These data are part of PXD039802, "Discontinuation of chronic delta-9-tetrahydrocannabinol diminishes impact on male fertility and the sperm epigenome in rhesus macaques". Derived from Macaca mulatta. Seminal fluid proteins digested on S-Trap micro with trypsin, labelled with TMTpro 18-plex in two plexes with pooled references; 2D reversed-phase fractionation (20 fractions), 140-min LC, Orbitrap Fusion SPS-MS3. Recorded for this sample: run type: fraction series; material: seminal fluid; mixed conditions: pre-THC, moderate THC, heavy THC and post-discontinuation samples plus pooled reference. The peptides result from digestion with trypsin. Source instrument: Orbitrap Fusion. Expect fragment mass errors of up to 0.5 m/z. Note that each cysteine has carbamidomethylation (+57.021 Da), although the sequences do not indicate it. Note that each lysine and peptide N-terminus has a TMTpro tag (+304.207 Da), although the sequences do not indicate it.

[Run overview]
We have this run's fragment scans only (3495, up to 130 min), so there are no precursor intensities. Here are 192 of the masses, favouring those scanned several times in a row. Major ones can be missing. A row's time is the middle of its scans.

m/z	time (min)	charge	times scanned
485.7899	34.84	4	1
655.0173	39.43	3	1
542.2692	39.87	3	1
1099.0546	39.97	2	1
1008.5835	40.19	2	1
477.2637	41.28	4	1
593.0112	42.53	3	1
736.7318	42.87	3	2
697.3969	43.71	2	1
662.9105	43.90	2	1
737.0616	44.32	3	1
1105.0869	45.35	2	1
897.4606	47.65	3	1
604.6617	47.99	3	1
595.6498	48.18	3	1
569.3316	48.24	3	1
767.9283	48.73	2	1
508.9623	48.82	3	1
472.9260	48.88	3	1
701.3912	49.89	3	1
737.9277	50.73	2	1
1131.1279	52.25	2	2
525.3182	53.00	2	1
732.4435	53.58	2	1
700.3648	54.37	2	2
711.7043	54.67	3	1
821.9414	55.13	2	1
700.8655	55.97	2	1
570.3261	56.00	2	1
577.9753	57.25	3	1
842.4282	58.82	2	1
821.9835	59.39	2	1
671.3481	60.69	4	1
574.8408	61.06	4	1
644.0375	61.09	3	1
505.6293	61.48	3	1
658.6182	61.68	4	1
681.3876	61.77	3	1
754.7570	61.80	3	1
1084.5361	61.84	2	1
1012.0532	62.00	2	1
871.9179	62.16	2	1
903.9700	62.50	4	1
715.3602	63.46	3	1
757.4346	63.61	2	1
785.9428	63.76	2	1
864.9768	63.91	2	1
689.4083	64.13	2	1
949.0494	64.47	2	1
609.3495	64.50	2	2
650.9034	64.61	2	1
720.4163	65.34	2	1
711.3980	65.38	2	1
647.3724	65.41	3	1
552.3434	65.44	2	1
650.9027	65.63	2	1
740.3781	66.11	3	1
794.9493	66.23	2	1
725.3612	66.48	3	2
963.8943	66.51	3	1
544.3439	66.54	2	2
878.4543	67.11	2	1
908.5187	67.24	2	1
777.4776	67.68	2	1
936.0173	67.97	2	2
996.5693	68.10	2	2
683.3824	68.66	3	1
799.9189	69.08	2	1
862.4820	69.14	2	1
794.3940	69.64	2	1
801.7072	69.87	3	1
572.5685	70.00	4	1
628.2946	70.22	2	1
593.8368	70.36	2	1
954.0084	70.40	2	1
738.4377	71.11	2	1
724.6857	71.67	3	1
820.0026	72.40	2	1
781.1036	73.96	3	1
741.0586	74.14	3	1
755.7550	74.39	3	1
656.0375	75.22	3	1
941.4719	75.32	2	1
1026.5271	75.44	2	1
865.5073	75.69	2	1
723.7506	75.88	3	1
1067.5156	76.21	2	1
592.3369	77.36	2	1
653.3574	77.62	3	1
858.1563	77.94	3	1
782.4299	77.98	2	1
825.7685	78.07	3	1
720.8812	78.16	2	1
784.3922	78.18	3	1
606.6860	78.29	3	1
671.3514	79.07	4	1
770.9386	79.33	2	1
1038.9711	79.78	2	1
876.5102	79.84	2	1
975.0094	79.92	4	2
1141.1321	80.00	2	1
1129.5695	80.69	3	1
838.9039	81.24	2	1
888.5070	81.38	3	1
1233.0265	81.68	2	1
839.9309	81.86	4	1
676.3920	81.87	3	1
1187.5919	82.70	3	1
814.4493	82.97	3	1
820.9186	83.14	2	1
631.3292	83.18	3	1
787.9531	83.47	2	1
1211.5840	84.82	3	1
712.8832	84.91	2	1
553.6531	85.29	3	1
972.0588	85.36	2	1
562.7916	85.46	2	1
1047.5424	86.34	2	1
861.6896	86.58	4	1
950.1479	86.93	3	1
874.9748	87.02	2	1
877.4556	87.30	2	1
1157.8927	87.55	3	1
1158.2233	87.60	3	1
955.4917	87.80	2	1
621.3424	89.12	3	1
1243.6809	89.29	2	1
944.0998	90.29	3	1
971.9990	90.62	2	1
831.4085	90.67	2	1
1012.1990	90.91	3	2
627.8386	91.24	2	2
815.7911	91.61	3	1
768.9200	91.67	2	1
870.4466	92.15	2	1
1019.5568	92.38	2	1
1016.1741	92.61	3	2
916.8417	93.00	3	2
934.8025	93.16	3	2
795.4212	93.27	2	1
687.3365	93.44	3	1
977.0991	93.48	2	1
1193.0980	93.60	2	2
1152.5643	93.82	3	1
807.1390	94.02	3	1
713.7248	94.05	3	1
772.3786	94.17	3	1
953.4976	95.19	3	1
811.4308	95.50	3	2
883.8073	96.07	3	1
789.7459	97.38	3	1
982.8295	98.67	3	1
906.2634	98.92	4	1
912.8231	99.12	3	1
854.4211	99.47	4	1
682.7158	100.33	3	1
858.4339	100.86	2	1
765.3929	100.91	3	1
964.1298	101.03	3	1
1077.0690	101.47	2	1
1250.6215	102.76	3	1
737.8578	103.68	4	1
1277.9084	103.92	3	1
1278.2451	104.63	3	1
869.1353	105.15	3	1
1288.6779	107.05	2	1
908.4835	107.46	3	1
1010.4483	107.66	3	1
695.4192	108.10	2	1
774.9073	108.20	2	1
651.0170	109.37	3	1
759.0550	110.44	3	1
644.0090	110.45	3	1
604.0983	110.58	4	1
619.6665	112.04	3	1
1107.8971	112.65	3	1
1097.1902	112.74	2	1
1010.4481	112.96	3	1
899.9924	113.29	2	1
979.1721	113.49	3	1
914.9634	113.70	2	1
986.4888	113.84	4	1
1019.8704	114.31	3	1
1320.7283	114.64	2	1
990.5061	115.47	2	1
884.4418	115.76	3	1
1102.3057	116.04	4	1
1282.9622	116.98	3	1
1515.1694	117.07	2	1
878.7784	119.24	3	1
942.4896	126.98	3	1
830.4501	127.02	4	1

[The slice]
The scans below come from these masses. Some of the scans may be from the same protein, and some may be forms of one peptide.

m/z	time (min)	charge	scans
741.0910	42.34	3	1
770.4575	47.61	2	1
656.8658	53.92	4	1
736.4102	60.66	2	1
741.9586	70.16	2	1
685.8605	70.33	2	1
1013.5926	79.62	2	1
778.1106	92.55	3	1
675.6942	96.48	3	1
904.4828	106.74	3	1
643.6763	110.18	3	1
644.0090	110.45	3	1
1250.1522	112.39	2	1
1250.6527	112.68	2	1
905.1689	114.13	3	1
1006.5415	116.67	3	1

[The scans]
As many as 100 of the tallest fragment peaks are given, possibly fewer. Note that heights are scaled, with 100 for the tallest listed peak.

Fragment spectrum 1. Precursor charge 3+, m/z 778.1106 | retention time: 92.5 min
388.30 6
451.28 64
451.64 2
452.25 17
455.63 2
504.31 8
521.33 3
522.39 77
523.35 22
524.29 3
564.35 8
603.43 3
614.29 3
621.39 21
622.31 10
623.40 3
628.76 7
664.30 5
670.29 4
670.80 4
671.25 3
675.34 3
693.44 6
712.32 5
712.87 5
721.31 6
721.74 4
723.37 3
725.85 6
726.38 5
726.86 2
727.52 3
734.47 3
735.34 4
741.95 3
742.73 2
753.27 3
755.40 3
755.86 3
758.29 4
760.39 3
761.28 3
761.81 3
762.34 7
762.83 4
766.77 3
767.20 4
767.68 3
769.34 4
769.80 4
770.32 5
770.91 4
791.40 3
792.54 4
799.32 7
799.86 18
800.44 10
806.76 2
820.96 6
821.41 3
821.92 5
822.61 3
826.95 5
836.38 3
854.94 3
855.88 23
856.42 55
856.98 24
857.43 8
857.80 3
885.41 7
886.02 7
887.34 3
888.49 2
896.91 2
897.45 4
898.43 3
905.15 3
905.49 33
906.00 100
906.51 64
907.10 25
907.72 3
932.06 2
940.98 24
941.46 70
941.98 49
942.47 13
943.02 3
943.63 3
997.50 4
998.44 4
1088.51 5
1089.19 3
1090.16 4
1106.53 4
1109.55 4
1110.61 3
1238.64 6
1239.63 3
Peaks accounted for: none made
Proposed peptides: no peptide assigned

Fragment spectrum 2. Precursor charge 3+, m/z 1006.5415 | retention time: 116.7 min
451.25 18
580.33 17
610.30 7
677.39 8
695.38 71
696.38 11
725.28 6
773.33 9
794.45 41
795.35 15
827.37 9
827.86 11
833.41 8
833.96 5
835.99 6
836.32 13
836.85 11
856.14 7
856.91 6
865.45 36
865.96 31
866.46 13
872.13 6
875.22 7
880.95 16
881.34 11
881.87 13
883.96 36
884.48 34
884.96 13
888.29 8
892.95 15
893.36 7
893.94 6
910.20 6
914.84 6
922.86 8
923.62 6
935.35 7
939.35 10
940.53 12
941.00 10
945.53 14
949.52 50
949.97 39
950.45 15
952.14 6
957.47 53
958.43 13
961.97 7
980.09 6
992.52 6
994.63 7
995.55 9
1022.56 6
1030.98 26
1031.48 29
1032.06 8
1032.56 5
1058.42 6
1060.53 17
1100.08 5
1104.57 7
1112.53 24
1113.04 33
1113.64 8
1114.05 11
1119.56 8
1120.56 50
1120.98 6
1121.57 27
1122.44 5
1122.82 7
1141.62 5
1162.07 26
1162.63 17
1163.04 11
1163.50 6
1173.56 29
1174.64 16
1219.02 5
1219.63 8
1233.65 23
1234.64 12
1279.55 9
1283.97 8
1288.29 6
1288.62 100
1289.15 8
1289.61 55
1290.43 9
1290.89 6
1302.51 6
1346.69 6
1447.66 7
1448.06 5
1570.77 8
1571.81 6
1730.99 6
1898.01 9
Peaks accounted for: y1+ = 451.25, y2+ = 580.33, y3+ = 695.38, y4+ = 794.45, y5+ = 957.47, y6+ = 1120.56, y7+ = 1233.65, y8+ = 1346.69, y9+ = 1447.66, y12++ = 865.45, y13++ = 922.86, b6+ = 945.53, b7+ = 1060.53, b8+ = 1173.56, b9+ = 1288.62, b12+ = 1570.77, b13++ = 836.32, b14++ = 892.95, b15+ = 1898.01, b15++ = 949.52, b16++ = 1031.48, b17++ = 1113.04, b18++ = 1162.07, b19++ = 1219.63, y3-H2O+ = 677.39, b13-H2O++ = 827.37, b14-H2O++ = 883.96, b15-H2O++ or y5-NH3+ = 940.53, y3+ iso1 = 696.38, y4+ iso1 = 795.35, y5+ iso1 = 958.43, b8+ iso1 = 1174.64, y7+ iso1 = 1234.64, b12+ iso1 = 1571.81
Proposed peptides: {"VNGEQLDLDPGQTLIYYVDEK": 0.99}
From: Epithelial cell adhesion molecule (TACSTD1, Q1WER1)

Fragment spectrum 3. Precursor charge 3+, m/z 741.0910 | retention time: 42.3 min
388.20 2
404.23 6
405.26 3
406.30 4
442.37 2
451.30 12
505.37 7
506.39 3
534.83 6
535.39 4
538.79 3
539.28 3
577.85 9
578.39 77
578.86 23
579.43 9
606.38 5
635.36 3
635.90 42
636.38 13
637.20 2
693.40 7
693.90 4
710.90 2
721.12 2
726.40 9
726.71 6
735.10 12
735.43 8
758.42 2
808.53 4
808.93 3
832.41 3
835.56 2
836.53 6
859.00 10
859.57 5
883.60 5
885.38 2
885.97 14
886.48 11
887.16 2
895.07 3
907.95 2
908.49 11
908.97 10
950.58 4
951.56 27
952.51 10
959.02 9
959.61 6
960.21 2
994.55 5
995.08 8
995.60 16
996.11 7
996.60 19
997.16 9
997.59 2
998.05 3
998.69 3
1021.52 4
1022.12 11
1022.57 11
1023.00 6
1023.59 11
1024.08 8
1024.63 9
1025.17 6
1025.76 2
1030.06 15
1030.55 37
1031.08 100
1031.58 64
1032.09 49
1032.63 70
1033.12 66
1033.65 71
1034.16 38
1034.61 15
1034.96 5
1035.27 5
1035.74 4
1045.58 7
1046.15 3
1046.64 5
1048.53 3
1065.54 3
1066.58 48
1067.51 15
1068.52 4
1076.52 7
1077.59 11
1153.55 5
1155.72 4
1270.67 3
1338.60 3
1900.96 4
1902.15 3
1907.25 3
Peaks accounted for: y1+ = 451.30, y2+ = 883.60, y2++ = 442.37, y5+ = 1155.72, y5++ = 578.86, y6+ = 1270.67, y6++ = 635.90, y7++ = 693.40, y10++ = 859.00, y11++ = 908.49, b1+ = 406.30, b2+ = 505.37, b3+ = 606.38, b5+ = 836.53, b6+ = 951.56, b7+ = 1066.58, b8+ = 1153.55, b10+ = 1338.60, b11++ = 885.97, b7-H2O+ = 1048.53, a3+ = 578.39, precursor-H2O+++ = 735.10, b6+ iso1 = 952.51, b7+ iso1 = 1067.51
Proposed peptides: {"TVTTEDDSGQKK": 0.99}
From: Monocarboxylate transporter 2 (SLC16A7, F7HT13)

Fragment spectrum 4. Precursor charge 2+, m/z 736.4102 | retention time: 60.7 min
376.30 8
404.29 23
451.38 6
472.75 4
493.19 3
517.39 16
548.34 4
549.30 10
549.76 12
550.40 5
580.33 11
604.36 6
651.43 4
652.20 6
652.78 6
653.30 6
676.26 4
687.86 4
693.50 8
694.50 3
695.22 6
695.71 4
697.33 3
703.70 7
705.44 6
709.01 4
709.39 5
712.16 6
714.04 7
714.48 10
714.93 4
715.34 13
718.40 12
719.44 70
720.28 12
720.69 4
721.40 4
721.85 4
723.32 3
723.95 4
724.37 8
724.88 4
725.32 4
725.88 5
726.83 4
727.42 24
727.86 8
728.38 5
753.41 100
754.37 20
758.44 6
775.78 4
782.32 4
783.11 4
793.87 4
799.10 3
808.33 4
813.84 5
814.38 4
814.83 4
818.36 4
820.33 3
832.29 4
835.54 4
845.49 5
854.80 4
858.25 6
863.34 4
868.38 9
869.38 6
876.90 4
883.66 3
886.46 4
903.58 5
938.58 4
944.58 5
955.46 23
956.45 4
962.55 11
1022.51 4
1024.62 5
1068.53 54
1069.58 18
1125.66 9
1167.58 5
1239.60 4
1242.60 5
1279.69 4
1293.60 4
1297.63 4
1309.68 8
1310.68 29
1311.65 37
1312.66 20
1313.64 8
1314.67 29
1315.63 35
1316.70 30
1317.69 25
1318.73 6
Peaks accounted for: y7+ = 753.41, y8+ = 868.38, y9+ = 955.46, y10+ = 1068.53, b1+ = 404.29, b2+ = 517.39, b3+ = 604.36, b4+ = 719.44, b7+ = 962.55, b8+ = 1125.66, b10+ = 1297.63, b5-H2O+ = 758.44, b6-H2O+ = 845.49, b7-H2O+ = 944.58, b10-H2O+ = 1279.69, a1+ = 376.30, a6+ = 835.54, precursor-H2O++ = 727.42, b4+ iso1 = 720.28, y7+ iso1 = 754.37, y8+ iso1 = 869.38, y9+ iso1 = 956.45, y10+ iso1 = 1069.58
Proposed peptides: {"VLSDGSVYTAR": 0.99}
From: Desmocollin 3 (DSC3, F7DB50)

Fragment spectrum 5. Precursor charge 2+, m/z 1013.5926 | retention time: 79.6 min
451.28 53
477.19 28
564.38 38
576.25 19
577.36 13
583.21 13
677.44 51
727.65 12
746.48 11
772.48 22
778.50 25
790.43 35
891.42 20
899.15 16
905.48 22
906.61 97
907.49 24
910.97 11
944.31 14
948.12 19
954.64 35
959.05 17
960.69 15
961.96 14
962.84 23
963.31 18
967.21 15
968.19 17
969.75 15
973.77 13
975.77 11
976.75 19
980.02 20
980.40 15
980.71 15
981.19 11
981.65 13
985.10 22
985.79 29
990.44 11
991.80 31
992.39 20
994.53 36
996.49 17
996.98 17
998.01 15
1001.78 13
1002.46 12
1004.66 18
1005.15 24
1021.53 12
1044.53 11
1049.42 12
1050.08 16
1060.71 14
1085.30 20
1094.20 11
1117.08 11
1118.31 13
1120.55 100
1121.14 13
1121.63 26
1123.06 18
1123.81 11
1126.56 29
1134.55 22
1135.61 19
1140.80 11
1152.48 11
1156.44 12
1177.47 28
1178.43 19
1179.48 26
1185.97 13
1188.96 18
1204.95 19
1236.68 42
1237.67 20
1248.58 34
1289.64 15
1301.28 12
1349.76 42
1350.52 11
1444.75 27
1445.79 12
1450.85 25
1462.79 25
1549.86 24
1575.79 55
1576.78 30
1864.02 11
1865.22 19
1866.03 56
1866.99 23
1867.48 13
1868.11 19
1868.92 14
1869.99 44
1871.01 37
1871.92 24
Peaks accounted for: y1+ = 451.28, y2+ = 564.38, y3+ = 677.44, y4+ = 778.50, y6+ = 906.61, y7+ = 1021.53, y8+ = 1135.61, y9+ = 1236.68, y10+ = 1349.76, y11+ = 1450.85, y12+ = 1549.86, b2+ = 477.19, b3+ = 576.25, b5+ = 790.43, b6+ = 891.42, b8+ = 1120.55, b9+ = 1177.47, b10+ = 1248.58, b12+ = 1462.79, b13+ = 1575.79, b5-H2O+ = 772.48, b12-H2O+ = 1444.75, precursor-H2O++ = 1004.66, y6+ iso1 = 907.49, b9+ iso1 = 1178.43, y9+ iso1 = 1237.67, b12-H2O+ iso1 = 1445.79, b13+ iso1 = 1576.78
Proposed peptides: {"GDVTITNDGATILK": 0.99}
From: T-complex protein 1 subunit alpha (TCP1, F6T521)

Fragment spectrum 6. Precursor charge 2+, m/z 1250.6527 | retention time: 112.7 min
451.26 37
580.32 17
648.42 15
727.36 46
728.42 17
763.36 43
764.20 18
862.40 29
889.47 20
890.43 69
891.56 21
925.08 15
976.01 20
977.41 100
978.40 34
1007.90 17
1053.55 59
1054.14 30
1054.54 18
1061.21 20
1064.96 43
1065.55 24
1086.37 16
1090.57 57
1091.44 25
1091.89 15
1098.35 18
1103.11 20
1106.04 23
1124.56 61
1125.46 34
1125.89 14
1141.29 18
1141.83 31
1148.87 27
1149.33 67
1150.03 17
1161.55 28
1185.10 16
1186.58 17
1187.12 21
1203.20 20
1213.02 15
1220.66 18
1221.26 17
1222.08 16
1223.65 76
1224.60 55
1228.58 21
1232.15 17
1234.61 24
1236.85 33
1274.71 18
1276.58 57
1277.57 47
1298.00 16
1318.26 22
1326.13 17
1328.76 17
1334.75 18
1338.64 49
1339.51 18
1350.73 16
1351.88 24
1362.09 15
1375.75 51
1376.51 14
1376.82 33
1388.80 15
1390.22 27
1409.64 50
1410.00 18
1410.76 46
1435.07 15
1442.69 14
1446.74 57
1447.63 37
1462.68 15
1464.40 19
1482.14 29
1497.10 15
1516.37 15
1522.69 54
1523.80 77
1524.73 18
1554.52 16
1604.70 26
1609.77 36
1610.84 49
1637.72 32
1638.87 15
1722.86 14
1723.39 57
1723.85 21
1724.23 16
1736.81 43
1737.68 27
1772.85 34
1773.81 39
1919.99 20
Peaks accounted for: y1+ = 451.26, y2+ = 580.32, y3+ = 727.36, y4+ = 890.43, y5+ = 1053.55, y6+ = 1124.56, y7+ = 1223.65, y8+ = 1338.64, y9+ = 1409.64, y10+ = 1522.69, y11+ = 1637.72, y12+ = 1736.81, b3+ = 648.42, b4+ = 763.36, b5+ = 862.40, b6+ = 977.41, b7+ = 1090.57, b8+ = 1161.55, b9+ = 1276.58, b10+ = 1375.75, b11+ = 1446.74, b12+ = 1609.77, b13+ = 1772.85, b14+ = 1919.99, y3+ iso1 = 728.42, b4+ iso1 = 764.20, y4+ iso1 = 891.56, b6+ iso1 = 978.40, b7+ iso1 = 1091.44, y6+ iso1 = 1125.46, y7+ iso1 = 1224.60, b9+ iso1 = 1277.57, y8+ iso1 = 1339.51, b11+ iso1 = 1447.63, y11+ iso1 = 1638.87, y12+ iso1 = 1737.68, b13+ iso1 = 1773.81
Proposed peptides: {"TQNDVDIADVAYYFEK picked at isotope +1": 0.99}
From: Epithelial cell adhesion molecule (TACSTD1, Q1WER1)

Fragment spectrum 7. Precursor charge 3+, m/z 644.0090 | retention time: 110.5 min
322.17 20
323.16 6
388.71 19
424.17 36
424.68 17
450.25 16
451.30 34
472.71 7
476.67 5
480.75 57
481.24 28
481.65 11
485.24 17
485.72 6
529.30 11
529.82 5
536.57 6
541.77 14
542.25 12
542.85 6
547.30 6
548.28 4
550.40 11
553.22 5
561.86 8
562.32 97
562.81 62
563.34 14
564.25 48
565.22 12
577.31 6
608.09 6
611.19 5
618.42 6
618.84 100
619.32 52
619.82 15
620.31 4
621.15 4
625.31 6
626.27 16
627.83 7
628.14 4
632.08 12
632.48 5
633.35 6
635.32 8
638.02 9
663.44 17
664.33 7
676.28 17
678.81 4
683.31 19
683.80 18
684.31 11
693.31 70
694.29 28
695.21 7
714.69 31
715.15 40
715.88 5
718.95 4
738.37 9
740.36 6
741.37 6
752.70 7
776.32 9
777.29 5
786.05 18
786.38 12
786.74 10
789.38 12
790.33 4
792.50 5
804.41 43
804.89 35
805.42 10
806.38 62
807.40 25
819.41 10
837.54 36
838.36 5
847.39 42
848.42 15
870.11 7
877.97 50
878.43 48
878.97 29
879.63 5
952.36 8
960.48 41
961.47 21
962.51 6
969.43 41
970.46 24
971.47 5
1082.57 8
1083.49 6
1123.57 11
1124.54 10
Peaks accounted for: y2+ = 322.17, y3+ = 450.25, y4+ = 564.25, y5+ = 693.31, y6+ = 806.38, y7+ = 969.43, y7++ = 485.24, y8+ = 1082.57, y8++ = 541.77, y9++ = 577.31, b3+ = 663.44, b4+ = 776.32, b5+ = 847.39, b6+ = 960.48, b6++ = 480.75, b7+ = 1123.57, b7++ = 562.32, b8++ = 618.84, b9++ = 683.31, b10++ = 740.36, b11++ = 804.41, b12++ = 877.97, y5-NH3+ = 676.28, y6-NH3+ = 789.38, a3+ = 635.32, a5+ = 819.41, y4+ iso1 = 565.22, b3+ iso1 = 664.33, y5+ iso1 = 694.29, b4+ iso1 = 777.29, y6-NH3+ iso1 = 790.33, y6+ iso1 = 807.40, b5+ iso1 = 848.42, b6+ iso1 = 961.47, y7+ iso1 = 970.46, y8+ iso1 = 1083.49, b7+ iso1 = 1124.54
Proposed peptides: {"DENLALYIENQFR picked at isotope +1": 0.99}
From: Transferrin receptor protein 1 (TFRC, F6UX47)

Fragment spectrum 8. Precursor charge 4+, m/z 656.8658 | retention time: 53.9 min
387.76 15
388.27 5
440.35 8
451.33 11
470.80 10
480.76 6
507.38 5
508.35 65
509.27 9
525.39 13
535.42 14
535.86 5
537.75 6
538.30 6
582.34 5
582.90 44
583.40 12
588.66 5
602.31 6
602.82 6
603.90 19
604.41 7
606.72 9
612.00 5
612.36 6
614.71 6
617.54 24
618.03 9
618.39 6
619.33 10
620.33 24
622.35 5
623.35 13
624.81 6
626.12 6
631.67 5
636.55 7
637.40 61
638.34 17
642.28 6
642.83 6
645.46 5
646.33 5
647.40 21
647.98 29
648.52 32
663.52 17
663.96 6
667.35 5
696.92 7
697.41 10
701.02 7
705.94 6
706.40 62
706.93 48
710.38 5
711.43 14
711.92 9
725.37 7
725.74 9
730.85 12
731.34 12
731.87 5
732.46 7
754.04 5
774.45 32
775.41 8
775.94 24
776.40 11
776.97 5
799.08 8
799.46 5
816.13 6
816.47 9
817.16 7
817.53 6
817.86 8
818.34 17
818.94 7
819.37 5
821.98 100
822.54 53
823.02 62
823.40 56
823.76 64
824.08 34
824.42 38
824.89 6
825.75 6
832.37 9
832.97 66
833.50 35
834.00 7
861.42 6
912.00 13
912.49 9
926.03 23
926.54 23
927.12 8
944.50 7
Peaks accounted for: y1+ = 451.33, y2+ = 508.35, y3+ = 637.40, y4+ = 774.45, y4++ = 387.76, y9++ = 730.85, b5++ = 525.39, b7++ = 647.40, b8++ = 711.43, b9++ = 775.94, b10++ = 832.97, b11++ = 926.03, y3-NH3+ = 620.33, b6++ or y12+++ = 582.90, y2+ iso1 = 509.27, y3+ iso1 = 638.34, y4+ iso1 = 775.41
Proposed peptides: {"KAAGIDEQENWHEGK": 0.99}
From: Cytosol aminopeptidase (LAP3, F6TQJ2)

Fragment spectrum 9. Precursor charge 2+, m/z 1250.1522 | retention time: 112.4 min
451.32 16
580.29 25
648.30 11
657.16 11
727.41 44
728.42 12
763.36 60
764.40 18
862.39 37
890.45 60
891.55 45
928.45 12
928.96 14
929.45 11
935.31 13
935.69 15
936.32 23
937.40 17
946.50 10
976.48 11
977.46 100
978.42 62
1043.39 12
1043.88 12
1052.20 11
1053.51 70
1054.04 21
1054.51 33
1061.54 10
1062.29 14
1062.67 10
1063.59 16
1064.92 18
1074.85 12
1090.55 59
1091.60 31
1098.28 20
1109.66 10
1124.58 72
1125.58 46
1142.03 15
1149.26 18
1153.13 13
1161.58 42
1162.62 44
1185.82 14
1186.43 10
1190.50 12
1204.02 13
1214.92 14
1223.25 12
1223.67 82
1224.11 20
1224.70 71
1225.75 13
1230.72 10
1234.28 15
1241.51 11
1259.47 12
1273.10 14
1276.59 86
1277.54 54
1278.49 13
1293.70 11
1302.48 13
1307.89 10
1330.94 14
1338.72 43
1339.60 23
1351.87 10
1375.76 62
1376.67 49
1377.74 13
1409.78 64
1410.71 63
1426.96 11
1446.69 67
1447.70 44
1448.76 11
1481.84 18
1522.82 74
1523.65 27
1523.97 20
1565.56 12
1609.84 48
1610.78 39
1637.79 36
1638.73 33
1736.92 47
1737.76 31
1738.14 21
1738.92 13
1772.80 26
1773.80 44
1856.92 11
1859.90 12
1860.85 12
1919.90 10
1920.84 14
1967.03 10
Peaks accounted for: y1+ = 451.32, y2+ = 580.29, y3+ = 727.41, y4+ = 890.45, y5+ = 1053.51, y6+ = 1124.58, y7+ = 1223.67, y8+ = 1338.72, y9+ = 1409.78, y10+ = 1522.82, y11+ = 1637.79, y12+ = 1736.92, b3+ = 648.30, b4+ = 763.36, b5+ = 862.39, b6+ = 977.46, b7+ = 1090.55, b8+ = 1161.58, b9+ = 1276.59, b10+ = 1375.76, b11+ = 1446.69, b12+ = 1609.84, b13+ = 1772.80, b14+ = 1919.90, y3+ iso1 = 728.42, b4+ iso1 = 764.40, y4+ iso1 = 891.55, b6+ iso1 = 978.42, b7+ iso1 = 1091.60, y6+ iso1 = 1125.58, b9+ iso1 = 1277.54, y8+ iso1 = 1339.60, b10+ iso1 = 1376.67, y9+ iso1 = 1410.71, b11+ iso1 = 1447.70, y10+ iso1 = 1523.65, b12+ iso1 = 1610.78, y11+ iso1 = 1638.73, y12+ iso1 = 1737.76, b14+ iso1 = 1920.84
Proposed peptides: {"TQNDVDIADVAYYFEK": 0.99}
From: Epithelial cell adhesion molecule (TACSTD1, Q1WER1)

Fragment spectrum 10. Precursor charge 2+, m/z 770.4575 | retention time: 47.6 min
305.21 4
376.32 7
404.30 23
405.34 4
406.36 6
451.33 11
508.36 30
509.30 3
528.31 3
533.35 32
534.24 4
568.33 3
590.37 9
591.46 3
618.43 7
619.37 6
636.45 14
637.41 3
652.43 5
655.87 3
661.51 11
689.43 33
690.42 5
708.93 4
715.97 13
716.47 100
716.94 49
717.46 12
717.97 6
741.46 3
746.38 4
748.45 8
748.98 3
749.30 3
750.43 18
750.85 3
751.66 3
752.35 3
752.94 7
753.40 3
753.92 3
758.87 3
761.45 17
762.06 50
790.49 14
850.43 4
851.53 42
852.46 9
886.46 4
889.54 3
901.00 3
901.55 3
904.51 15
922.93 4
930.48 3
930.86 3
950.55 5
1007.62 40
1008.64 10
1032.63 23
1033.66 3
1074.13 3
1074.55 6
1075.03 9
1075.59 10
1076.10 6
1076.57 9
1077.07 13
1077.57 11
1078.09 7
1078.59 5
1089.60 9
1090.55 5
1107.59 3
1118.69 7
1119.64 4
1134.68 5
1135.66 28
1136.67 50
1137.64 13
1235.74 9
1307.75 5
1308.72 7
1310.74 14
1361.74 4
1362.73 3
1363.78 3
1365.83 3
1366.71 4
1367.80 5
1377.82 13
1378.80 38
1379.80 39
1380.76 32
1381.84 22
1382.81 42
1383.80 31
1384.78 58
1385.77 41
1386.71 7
Peaks accounted for: y1+ = 451.33, y2+ = 508.36, y3+ = 636.45, y4+ = 750.43, y5+ = 851.53, y6+ = 950.55, y7+ = 1007.62, y8+ = 1136.67, b1+ = 404.30, b2+ = 533.35, b3+ = 590.37, b4+ = 689.43, b5+ = 790.49, b6+ = 904.51, b7+ = 1032.63, b8+ = 1089.60, y3-H2O+ = 618.43, y8-H2O+ = 1118.69, b6-H2O+ = 886.46, a1+ = 376.32, precursor-H2O++ = 761.45, b1+ iso1 = 405.34, y2+ iso1 = 509.30, b2+ iso1 = 534.24, b3+ iso1 = 591.46, y3+ iso1 = 637.41, b4+ iso1 = 690.42, y5+ iso1 = 852.46, y7+ iso1 = 1008.64, b7+ iso1 = 1033.66, b8+ iso1 = 1090.55, y8+ iso1 = 1137.64
Proposed peptides: {"VEGVTNQGK": 0.99}
From: Ribosome-binding protein 1 (RRBP1, F6TEB4)

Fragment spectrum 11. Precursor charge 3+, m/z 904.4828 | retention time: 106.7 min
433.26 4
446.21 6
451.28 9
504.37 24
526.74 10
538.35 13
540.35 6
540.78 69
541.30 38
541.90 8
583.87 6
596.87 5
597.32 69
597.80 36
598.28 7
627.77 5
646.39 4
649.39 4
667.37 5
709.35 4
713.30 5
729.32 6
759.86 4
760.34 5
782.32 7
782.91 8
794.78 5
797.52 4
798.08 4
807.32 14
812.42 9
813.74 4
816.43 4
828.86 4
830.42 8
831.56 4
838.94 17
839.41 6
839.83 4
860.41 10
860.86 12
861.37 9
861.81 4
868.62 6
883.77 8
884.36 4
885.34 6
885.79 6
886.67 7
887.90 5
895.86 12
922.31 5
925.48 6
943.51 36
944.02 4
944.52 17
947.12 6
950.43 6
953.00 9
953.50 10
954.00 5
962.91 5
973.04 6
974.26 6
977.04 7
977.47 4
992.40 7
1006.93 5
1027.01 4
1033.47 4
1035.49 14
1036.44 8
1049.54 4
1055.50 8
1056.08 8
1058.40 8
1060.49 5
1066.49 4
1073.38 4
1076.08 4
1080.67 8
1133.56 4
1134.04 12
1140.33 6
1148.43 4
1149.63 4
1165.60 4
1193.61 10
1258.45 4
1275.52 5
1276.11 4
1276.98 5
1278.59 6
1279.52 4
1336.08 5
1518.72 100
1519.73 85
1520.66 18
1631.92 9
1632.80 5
Peaks accounted for: y4+ = 446.21, y7+ = 807.32, y8+ = 922.31, y9+ = 1035.49, y10+ = 1148.43, y14+ = 1518.72, y14++ = 759.86, y15+ = 1631.92, y15++ = 816.43, y19++ = 1056.08, b1+ = 433.26, b2+ = 504.37, b4+ = 729.32, b5+ = 830.42, b6+ = 943.51, b7+ = 1080.67, b7++ = 540.78, b8+ = 1193.61, b8++ = 597.32, b13++ = 838.94, b14++ = 895.86, b15++ = 953.50, b17++ = 1076.08, b18++ = 1134.04, b5-H2O+ = 812.42, b6-H2O+ = 925.48, b5+ iso1 = 831.56, y9+ iso1 = 1036.44, y14+ iso1 = 1519.73, y15+ iso1 = 1632.80
Proposed peptides: {"QAPQTIHLPSGEILDVFDAAER": 0.99}
From: Cytoplasmic aconitate hydratase (EGK_07631, G7NFP3)

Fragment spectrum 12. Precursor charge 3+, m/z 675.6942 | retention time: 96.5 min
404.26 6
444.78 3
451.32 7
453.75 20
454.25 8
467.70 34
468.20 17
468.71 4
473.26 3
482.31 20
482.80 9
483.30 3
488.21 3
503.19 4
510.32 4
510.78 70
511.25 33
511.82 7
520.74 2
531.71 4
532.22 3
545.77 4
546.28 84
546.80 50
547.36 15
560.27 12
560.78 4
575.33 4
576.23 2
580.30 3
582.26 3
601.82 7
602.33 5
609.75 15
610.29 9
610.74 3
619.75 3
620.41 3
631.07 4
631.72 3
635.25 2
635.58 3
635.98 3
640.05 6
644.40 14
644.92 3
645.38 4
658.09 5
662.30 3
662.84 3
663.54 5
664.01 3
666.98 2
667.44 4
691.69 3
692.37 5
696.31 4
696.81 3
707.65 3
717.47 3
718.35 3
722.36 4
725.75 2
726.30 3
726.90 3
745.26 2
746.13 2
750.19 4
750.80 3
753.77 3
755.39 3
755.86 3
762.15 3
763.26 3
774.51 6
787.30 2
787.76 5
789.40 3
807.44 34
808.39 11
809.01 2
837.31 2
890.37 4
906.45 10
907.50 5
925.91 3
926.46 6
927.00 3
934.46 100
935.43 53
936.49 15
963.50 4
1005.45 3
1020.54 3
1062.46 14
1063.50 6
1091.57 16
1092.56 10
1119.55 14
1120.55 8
Peaks accounted for: y4+ = 488.21, y5+ = 575.33, y6+ = 722.36, y7+ = 837.31, y8+ = 934.46, y8++ = 467.70, y9+ = 1005.45, y10+ = 1062.46, y11+ = 1119.55, y11++ = 560.27, y12++ = 609.75, b3+ = 644.40, b4+ = 807.44, b5+ = 906.45, b5++ = 453.75, b6+ = 963.50, b6++ = 482.31, b7+ = 1020.54, b7++ = 510.78, b8+ = 1091.57, b8++ = 546.28, b4+ iso1 = 808.39, b5+ iso1 = 907.50, y8+ iso1 = 935.43, y10+ iso1 = 1063.50, b8+ iso1 = 1092.56, y11+ iso1 = 1120.55
Proposed peptides: {"EPLYVGGAPDFSELAR": 0.99}
From: Agrin (AGRN, A0A1D5QLN8)

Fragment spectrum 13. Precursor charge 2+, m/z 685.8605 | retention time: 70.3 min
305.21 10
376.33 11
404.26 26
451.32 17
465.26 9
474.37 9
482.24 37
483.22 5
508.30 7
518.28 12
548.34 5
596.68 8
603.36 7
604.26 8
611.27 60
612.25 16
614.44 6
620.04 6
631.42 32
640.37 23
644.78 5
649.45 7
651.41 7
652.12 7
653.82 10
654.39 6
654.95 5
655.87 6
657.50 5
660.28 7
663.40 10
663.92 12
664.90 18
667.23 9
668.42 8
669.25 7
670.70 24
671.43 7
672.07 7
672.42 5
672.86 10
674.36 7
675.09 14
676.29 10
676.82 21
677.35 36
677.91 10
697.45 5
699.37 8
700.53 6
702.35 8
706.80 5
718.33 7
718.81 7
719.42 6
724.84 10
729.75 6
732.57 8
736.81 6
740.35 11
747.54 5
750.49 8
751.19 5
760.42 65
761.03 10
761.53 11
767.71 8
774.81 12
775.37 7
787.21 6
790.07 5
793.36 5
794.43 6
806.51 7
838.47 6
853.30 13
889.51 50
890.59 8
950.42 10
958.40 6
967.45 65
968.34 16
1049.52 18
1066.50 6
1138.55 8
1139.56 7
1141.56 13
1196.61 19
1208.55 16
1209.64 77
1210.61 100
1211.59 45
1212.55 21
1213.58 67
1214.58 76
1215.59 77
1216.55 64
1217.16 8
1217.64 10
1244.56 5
Peaks accounted for: y3+ = 482.24, y4+ = 611.27, y5+ = 740.35, y6+ = 853.30, y7+ = 967.45, b1+ = 404.26, b2+ = 518.28, b3+ = 631.42, b4+ = 760.42, b5+ = 889.51, b6+ = 1049.52, b7+ = 1196.61, y2-NH3+ = 305.21, y3-NH3+ = 465.26, y7-NH3+ = 950.42, b3-NH3+ = 614.44, a1+ = 376.33, a3+ = 603.36, precursor-H2O++ = 676.82, y3+ iso1 = 483.22, y4+ iso1 = 612.25, b5+ iso1 = 890.59, y7+ iso1 = 968.34
Proposed peptides: {"VNLEECFR": 0.99}
From: Desmocollin 3 (DSC3, F7DB50)

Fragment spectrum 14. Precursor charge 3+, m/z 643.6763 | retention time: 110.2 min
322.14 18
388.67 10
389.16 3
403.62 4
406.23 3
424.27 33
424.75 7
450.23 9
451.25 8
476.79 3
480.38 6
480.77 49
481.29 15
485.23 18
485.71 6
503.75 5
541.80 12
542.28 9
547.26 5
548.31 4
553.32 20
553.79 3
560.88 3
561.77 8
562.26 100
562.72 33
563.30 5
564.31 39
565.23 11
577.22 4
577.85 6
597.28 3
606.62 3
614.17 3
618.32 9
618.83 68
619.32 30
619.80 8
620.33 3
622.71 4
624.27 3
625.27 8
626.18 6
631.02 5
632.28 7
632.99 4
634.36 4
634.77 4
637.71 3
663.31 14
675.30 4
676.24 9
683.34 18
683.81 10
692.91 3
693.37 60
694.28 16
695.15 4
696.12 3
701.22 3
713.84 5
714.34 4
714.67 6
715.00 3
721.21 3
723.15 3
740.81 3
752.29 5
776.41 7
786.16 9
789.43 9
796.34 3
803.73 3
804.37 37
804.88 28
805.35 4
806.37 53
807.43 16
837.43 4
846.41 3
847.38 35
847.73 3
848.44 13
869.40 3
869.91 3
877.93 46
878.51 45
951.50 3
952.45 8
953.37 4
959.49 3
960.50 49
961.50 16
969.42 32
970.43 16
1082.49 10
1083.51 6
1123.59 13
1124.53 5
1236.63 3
Peaks accounted for: y2+ = 322.14, y3+ = 450.23, y4+ = 564.31, y5+ = 693.37, y6+ = 806.37, y6++ = 403.62, y7+ = 969.42, y7++ = 485.23, y8+ = 1082.49, y8++ = 541.80, y9++ = 577.22, b3+ = 663.31, b4+ = 776.41, b4++ = 388.67, b5+ = 847.38, b6+ = 960.50, b6++ = 480.77, b7+ = 1123.59, b7++ = 562.26, b8+ = 1236.63, b8++ = 618.83, b9++ = 683.34, b11++ = 804.37, b12++ = 877.93, y4-NH3+ = 547.26, y5-H2O+ = 675.30, y5-NH3+ = 676.24, y7-NH3+ = 952.45, b7-H2O++ = 553.32, y10-NH3++ or y10-H2O++ = 625.27, y4+ iso1 = 565.23, y5+ iso1 = 694.28, y6+ iso1 = 807.43, y7-NH3+ iso1 = 953.37, b6+ iso1 = 961.50, y7+ iso1 = 970.43, y8+ iso1 = 1083.51, b7+ iso1 = 1124.53
Proposed peptides: {"DENLALYIENQFR": 0.99}
From: Transferrin receptor protein 1 (TFRC, F6UX47)

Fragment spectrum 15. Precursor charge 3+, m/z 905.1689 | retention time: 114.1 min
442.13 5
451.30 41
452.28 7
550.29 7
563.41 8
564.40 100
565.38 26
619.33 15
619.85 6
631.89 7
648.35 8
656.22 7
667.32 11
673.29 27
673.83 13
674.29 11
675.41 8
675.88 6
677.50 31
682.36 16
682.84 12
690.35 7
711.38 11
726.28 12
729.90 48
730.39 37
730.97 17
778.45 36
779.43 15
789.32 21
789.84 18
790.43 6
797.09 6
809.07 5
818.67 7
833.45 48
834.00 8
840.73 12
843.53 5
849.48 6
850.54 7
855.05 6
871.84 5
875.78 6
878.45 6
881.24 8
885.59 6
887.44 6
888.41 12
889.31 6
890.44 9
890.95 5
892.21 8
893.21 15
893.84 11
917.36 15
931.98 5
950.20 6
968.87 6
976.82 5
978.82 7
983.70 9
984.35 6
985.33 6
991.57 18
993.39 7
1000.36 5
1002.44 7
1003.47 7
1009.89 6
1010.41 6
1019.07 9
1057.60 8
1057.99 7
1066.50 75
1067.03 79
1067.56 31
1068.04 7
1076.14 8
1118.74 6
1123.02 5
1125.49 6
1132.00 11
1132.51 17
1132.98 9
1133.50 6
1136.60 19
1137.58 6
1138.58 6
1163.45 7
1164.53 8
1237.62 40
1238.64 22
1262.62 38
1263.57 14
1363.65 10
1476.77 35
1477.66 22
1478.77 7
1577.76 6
Relative to scan 5, this peptide measures about 687.31 Da heavier. Shared peaks include that scan's y1+, y2+, y3+ and y4+.
Peaks accounted for: y1+ = 451.30, y2+ = 564.40, y3+ = 677.50, y4+ = 778.45, y5+ = 849.48, y8+ = 1136.60, y9+ = 1237.62, y9++ = 619.33, y10++ = 675.88, y11++ = 726.28, y13++ = 833.45, b3+ = 648.35, b5+ = 878.45, b6+ = 991.57, b9+ = 1262.62, b10+ = 1363.65, b10++ = 682.36, b11+ = 1476.77, b12+ = 1577.76, b12++ = 789.32, b17++ = 1019.07, b19++ = 1132.51, b10-H2O++ = 673.29, b11-H2O++ = 729.90, b18-H2O++ = 1066.50, b19-H2O++ = 1123.02, y10-NH3++ or y10-H2O++ = 667.32, y1+ iso1 = 452.28, y2+ iso1 = 565.38, y4+ iso1 = 779.43, y8+ iso1 = 1137.58, y9+ iso1 = 1238.64, b9+ iso1 = 1263.57, b11+ iso1 = 1477.66
Proposed peptides: {"MLVDDIGDVTITN(deam)DGATILK": 0.95}
From: T-complex protein 1 subunit alpha (TCP1, F6T521)

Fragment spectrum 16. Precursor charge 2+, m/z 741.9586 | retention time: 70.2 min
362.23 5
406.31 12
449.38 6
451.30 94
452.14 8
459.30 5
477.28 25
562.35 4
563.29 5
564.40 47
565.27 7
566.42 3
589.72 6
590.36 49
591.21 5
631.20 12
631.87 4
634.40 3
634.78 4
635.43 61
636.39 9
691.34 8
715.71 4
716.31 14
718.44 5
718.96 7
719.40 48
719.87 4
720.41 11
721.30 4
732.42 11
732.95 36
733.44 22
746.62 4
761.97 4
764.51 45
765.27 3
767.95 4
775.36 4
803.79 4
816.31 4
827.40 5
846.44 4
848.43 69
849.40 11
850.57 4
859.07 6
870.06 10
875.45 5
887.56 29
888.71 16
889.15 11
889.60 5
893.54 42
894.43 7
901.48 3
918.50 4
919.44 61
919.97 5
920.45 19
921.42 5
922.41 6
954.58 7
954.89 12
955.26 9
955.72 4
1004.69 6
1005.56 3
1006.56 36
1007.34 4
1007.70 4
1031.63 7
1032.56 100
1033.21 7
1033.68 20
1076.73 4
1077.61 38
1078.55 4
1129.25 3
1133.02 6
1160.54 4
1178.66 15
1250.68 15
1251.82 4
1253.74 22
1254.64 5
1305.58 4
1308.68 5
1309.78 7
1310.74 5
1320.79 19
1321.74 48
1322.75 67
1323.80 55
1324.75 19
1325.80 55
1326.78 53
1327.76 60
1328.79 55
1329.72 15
Peaks accounted for: y1+ = 451.30, y2+ = 564.40, y3+ = 635.43, y4+ = 764.51, y5+ = 893.54, y6+ = 1006.56, y7+ = 1077.61, b1+ = 406.31, b2+ = 477.28, b3+ = 590.36, b4+ = 719.40, b5+ = 848.43, b6+ = 919.44, b7+ = 1032.56, y5-H2O+ = 875.45, b2-H2O+ = 459.30, b6-H2O+ = 901.48, a2+ = 449.38, a3+ = 562.35, precursor-H2O++ = 732.95, y1+ iso1 = 452.14, y2+ iso1 = 565.27, b3+ iso1 = 591.21, y3+ iso1 = 636.39, b5+ iso1 = 849.40, y5+ iso1 = 894.43, y7+ iso1 = 1078.55
Proposed peptides: {"TALEEAIK": 0.99}
From: Epithelial cell adhesion molecule (TACSTD1, Q1WER1)

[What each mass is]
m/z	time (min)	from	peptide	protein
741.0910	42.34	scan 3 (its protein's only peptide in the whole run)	TVTTEDDSGQKK	SLC16A7 (rests on one peptide)
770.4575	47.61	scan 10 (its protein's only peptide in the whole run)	VEGVTNQGK	RRBP1 (rests on one peptide)
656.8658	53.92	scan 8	KAAGIDEQENWHEGK	LAP3
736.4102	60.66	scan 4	VLSDGSVYTAR	DSC3
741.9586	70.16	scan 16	TALEEAIK	TACSTD1
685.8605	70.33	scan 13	VNLEECFR	DSC3
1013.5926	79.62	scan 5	GDVTITNDGATILK	TCP1
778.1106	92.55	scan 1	unknown	-
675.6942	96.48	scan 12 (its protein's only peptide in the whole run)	EPLYVGGAPDFSELAR	AGRN (rests on one peptide)
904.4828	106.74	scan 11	QAPQTIHLPSGEILDVFDAAER	Cytoplasmic aconitate hydratase (G7NFP3)
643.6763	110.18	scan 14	DENLALYIENQFR	TFRC
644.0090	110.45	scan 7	DENLALYIENQFR picked at isotope +1	TFRC
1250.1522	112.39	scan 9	TQNDVDIADVAYYFEK	TACSTD1
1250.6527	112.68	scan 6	TQNDVDIADVAYYFEK picked at isotope +1	TACSTD1
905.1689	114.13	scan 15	MLVDDIGDVTITN(deam)DGATILK	TCP1
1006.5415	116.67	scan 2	VNGEQLDLDPGQTLIYYVDEK	TACSTD1

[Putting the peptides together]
- Scans 2, 6, 9 and 16: 3 peptides of Epithelial cell adhesion molecule (TACSTD1, Q1WER1). These scans cover residues 164-171, 203-218 and 235-255 of its 314 residues.
- Scans 4 and 13: 2 peptides of Desmocollin 3 (DSC3, F7DB50). These scans cover residues 52-59 and 73-83 of its 896 residues.
- Scans 5 and 15: 2 peptides of T-complex protein 1 subunit alpha (TCP1, F6T521). These scans cover residues 44-63 of its 556 residues.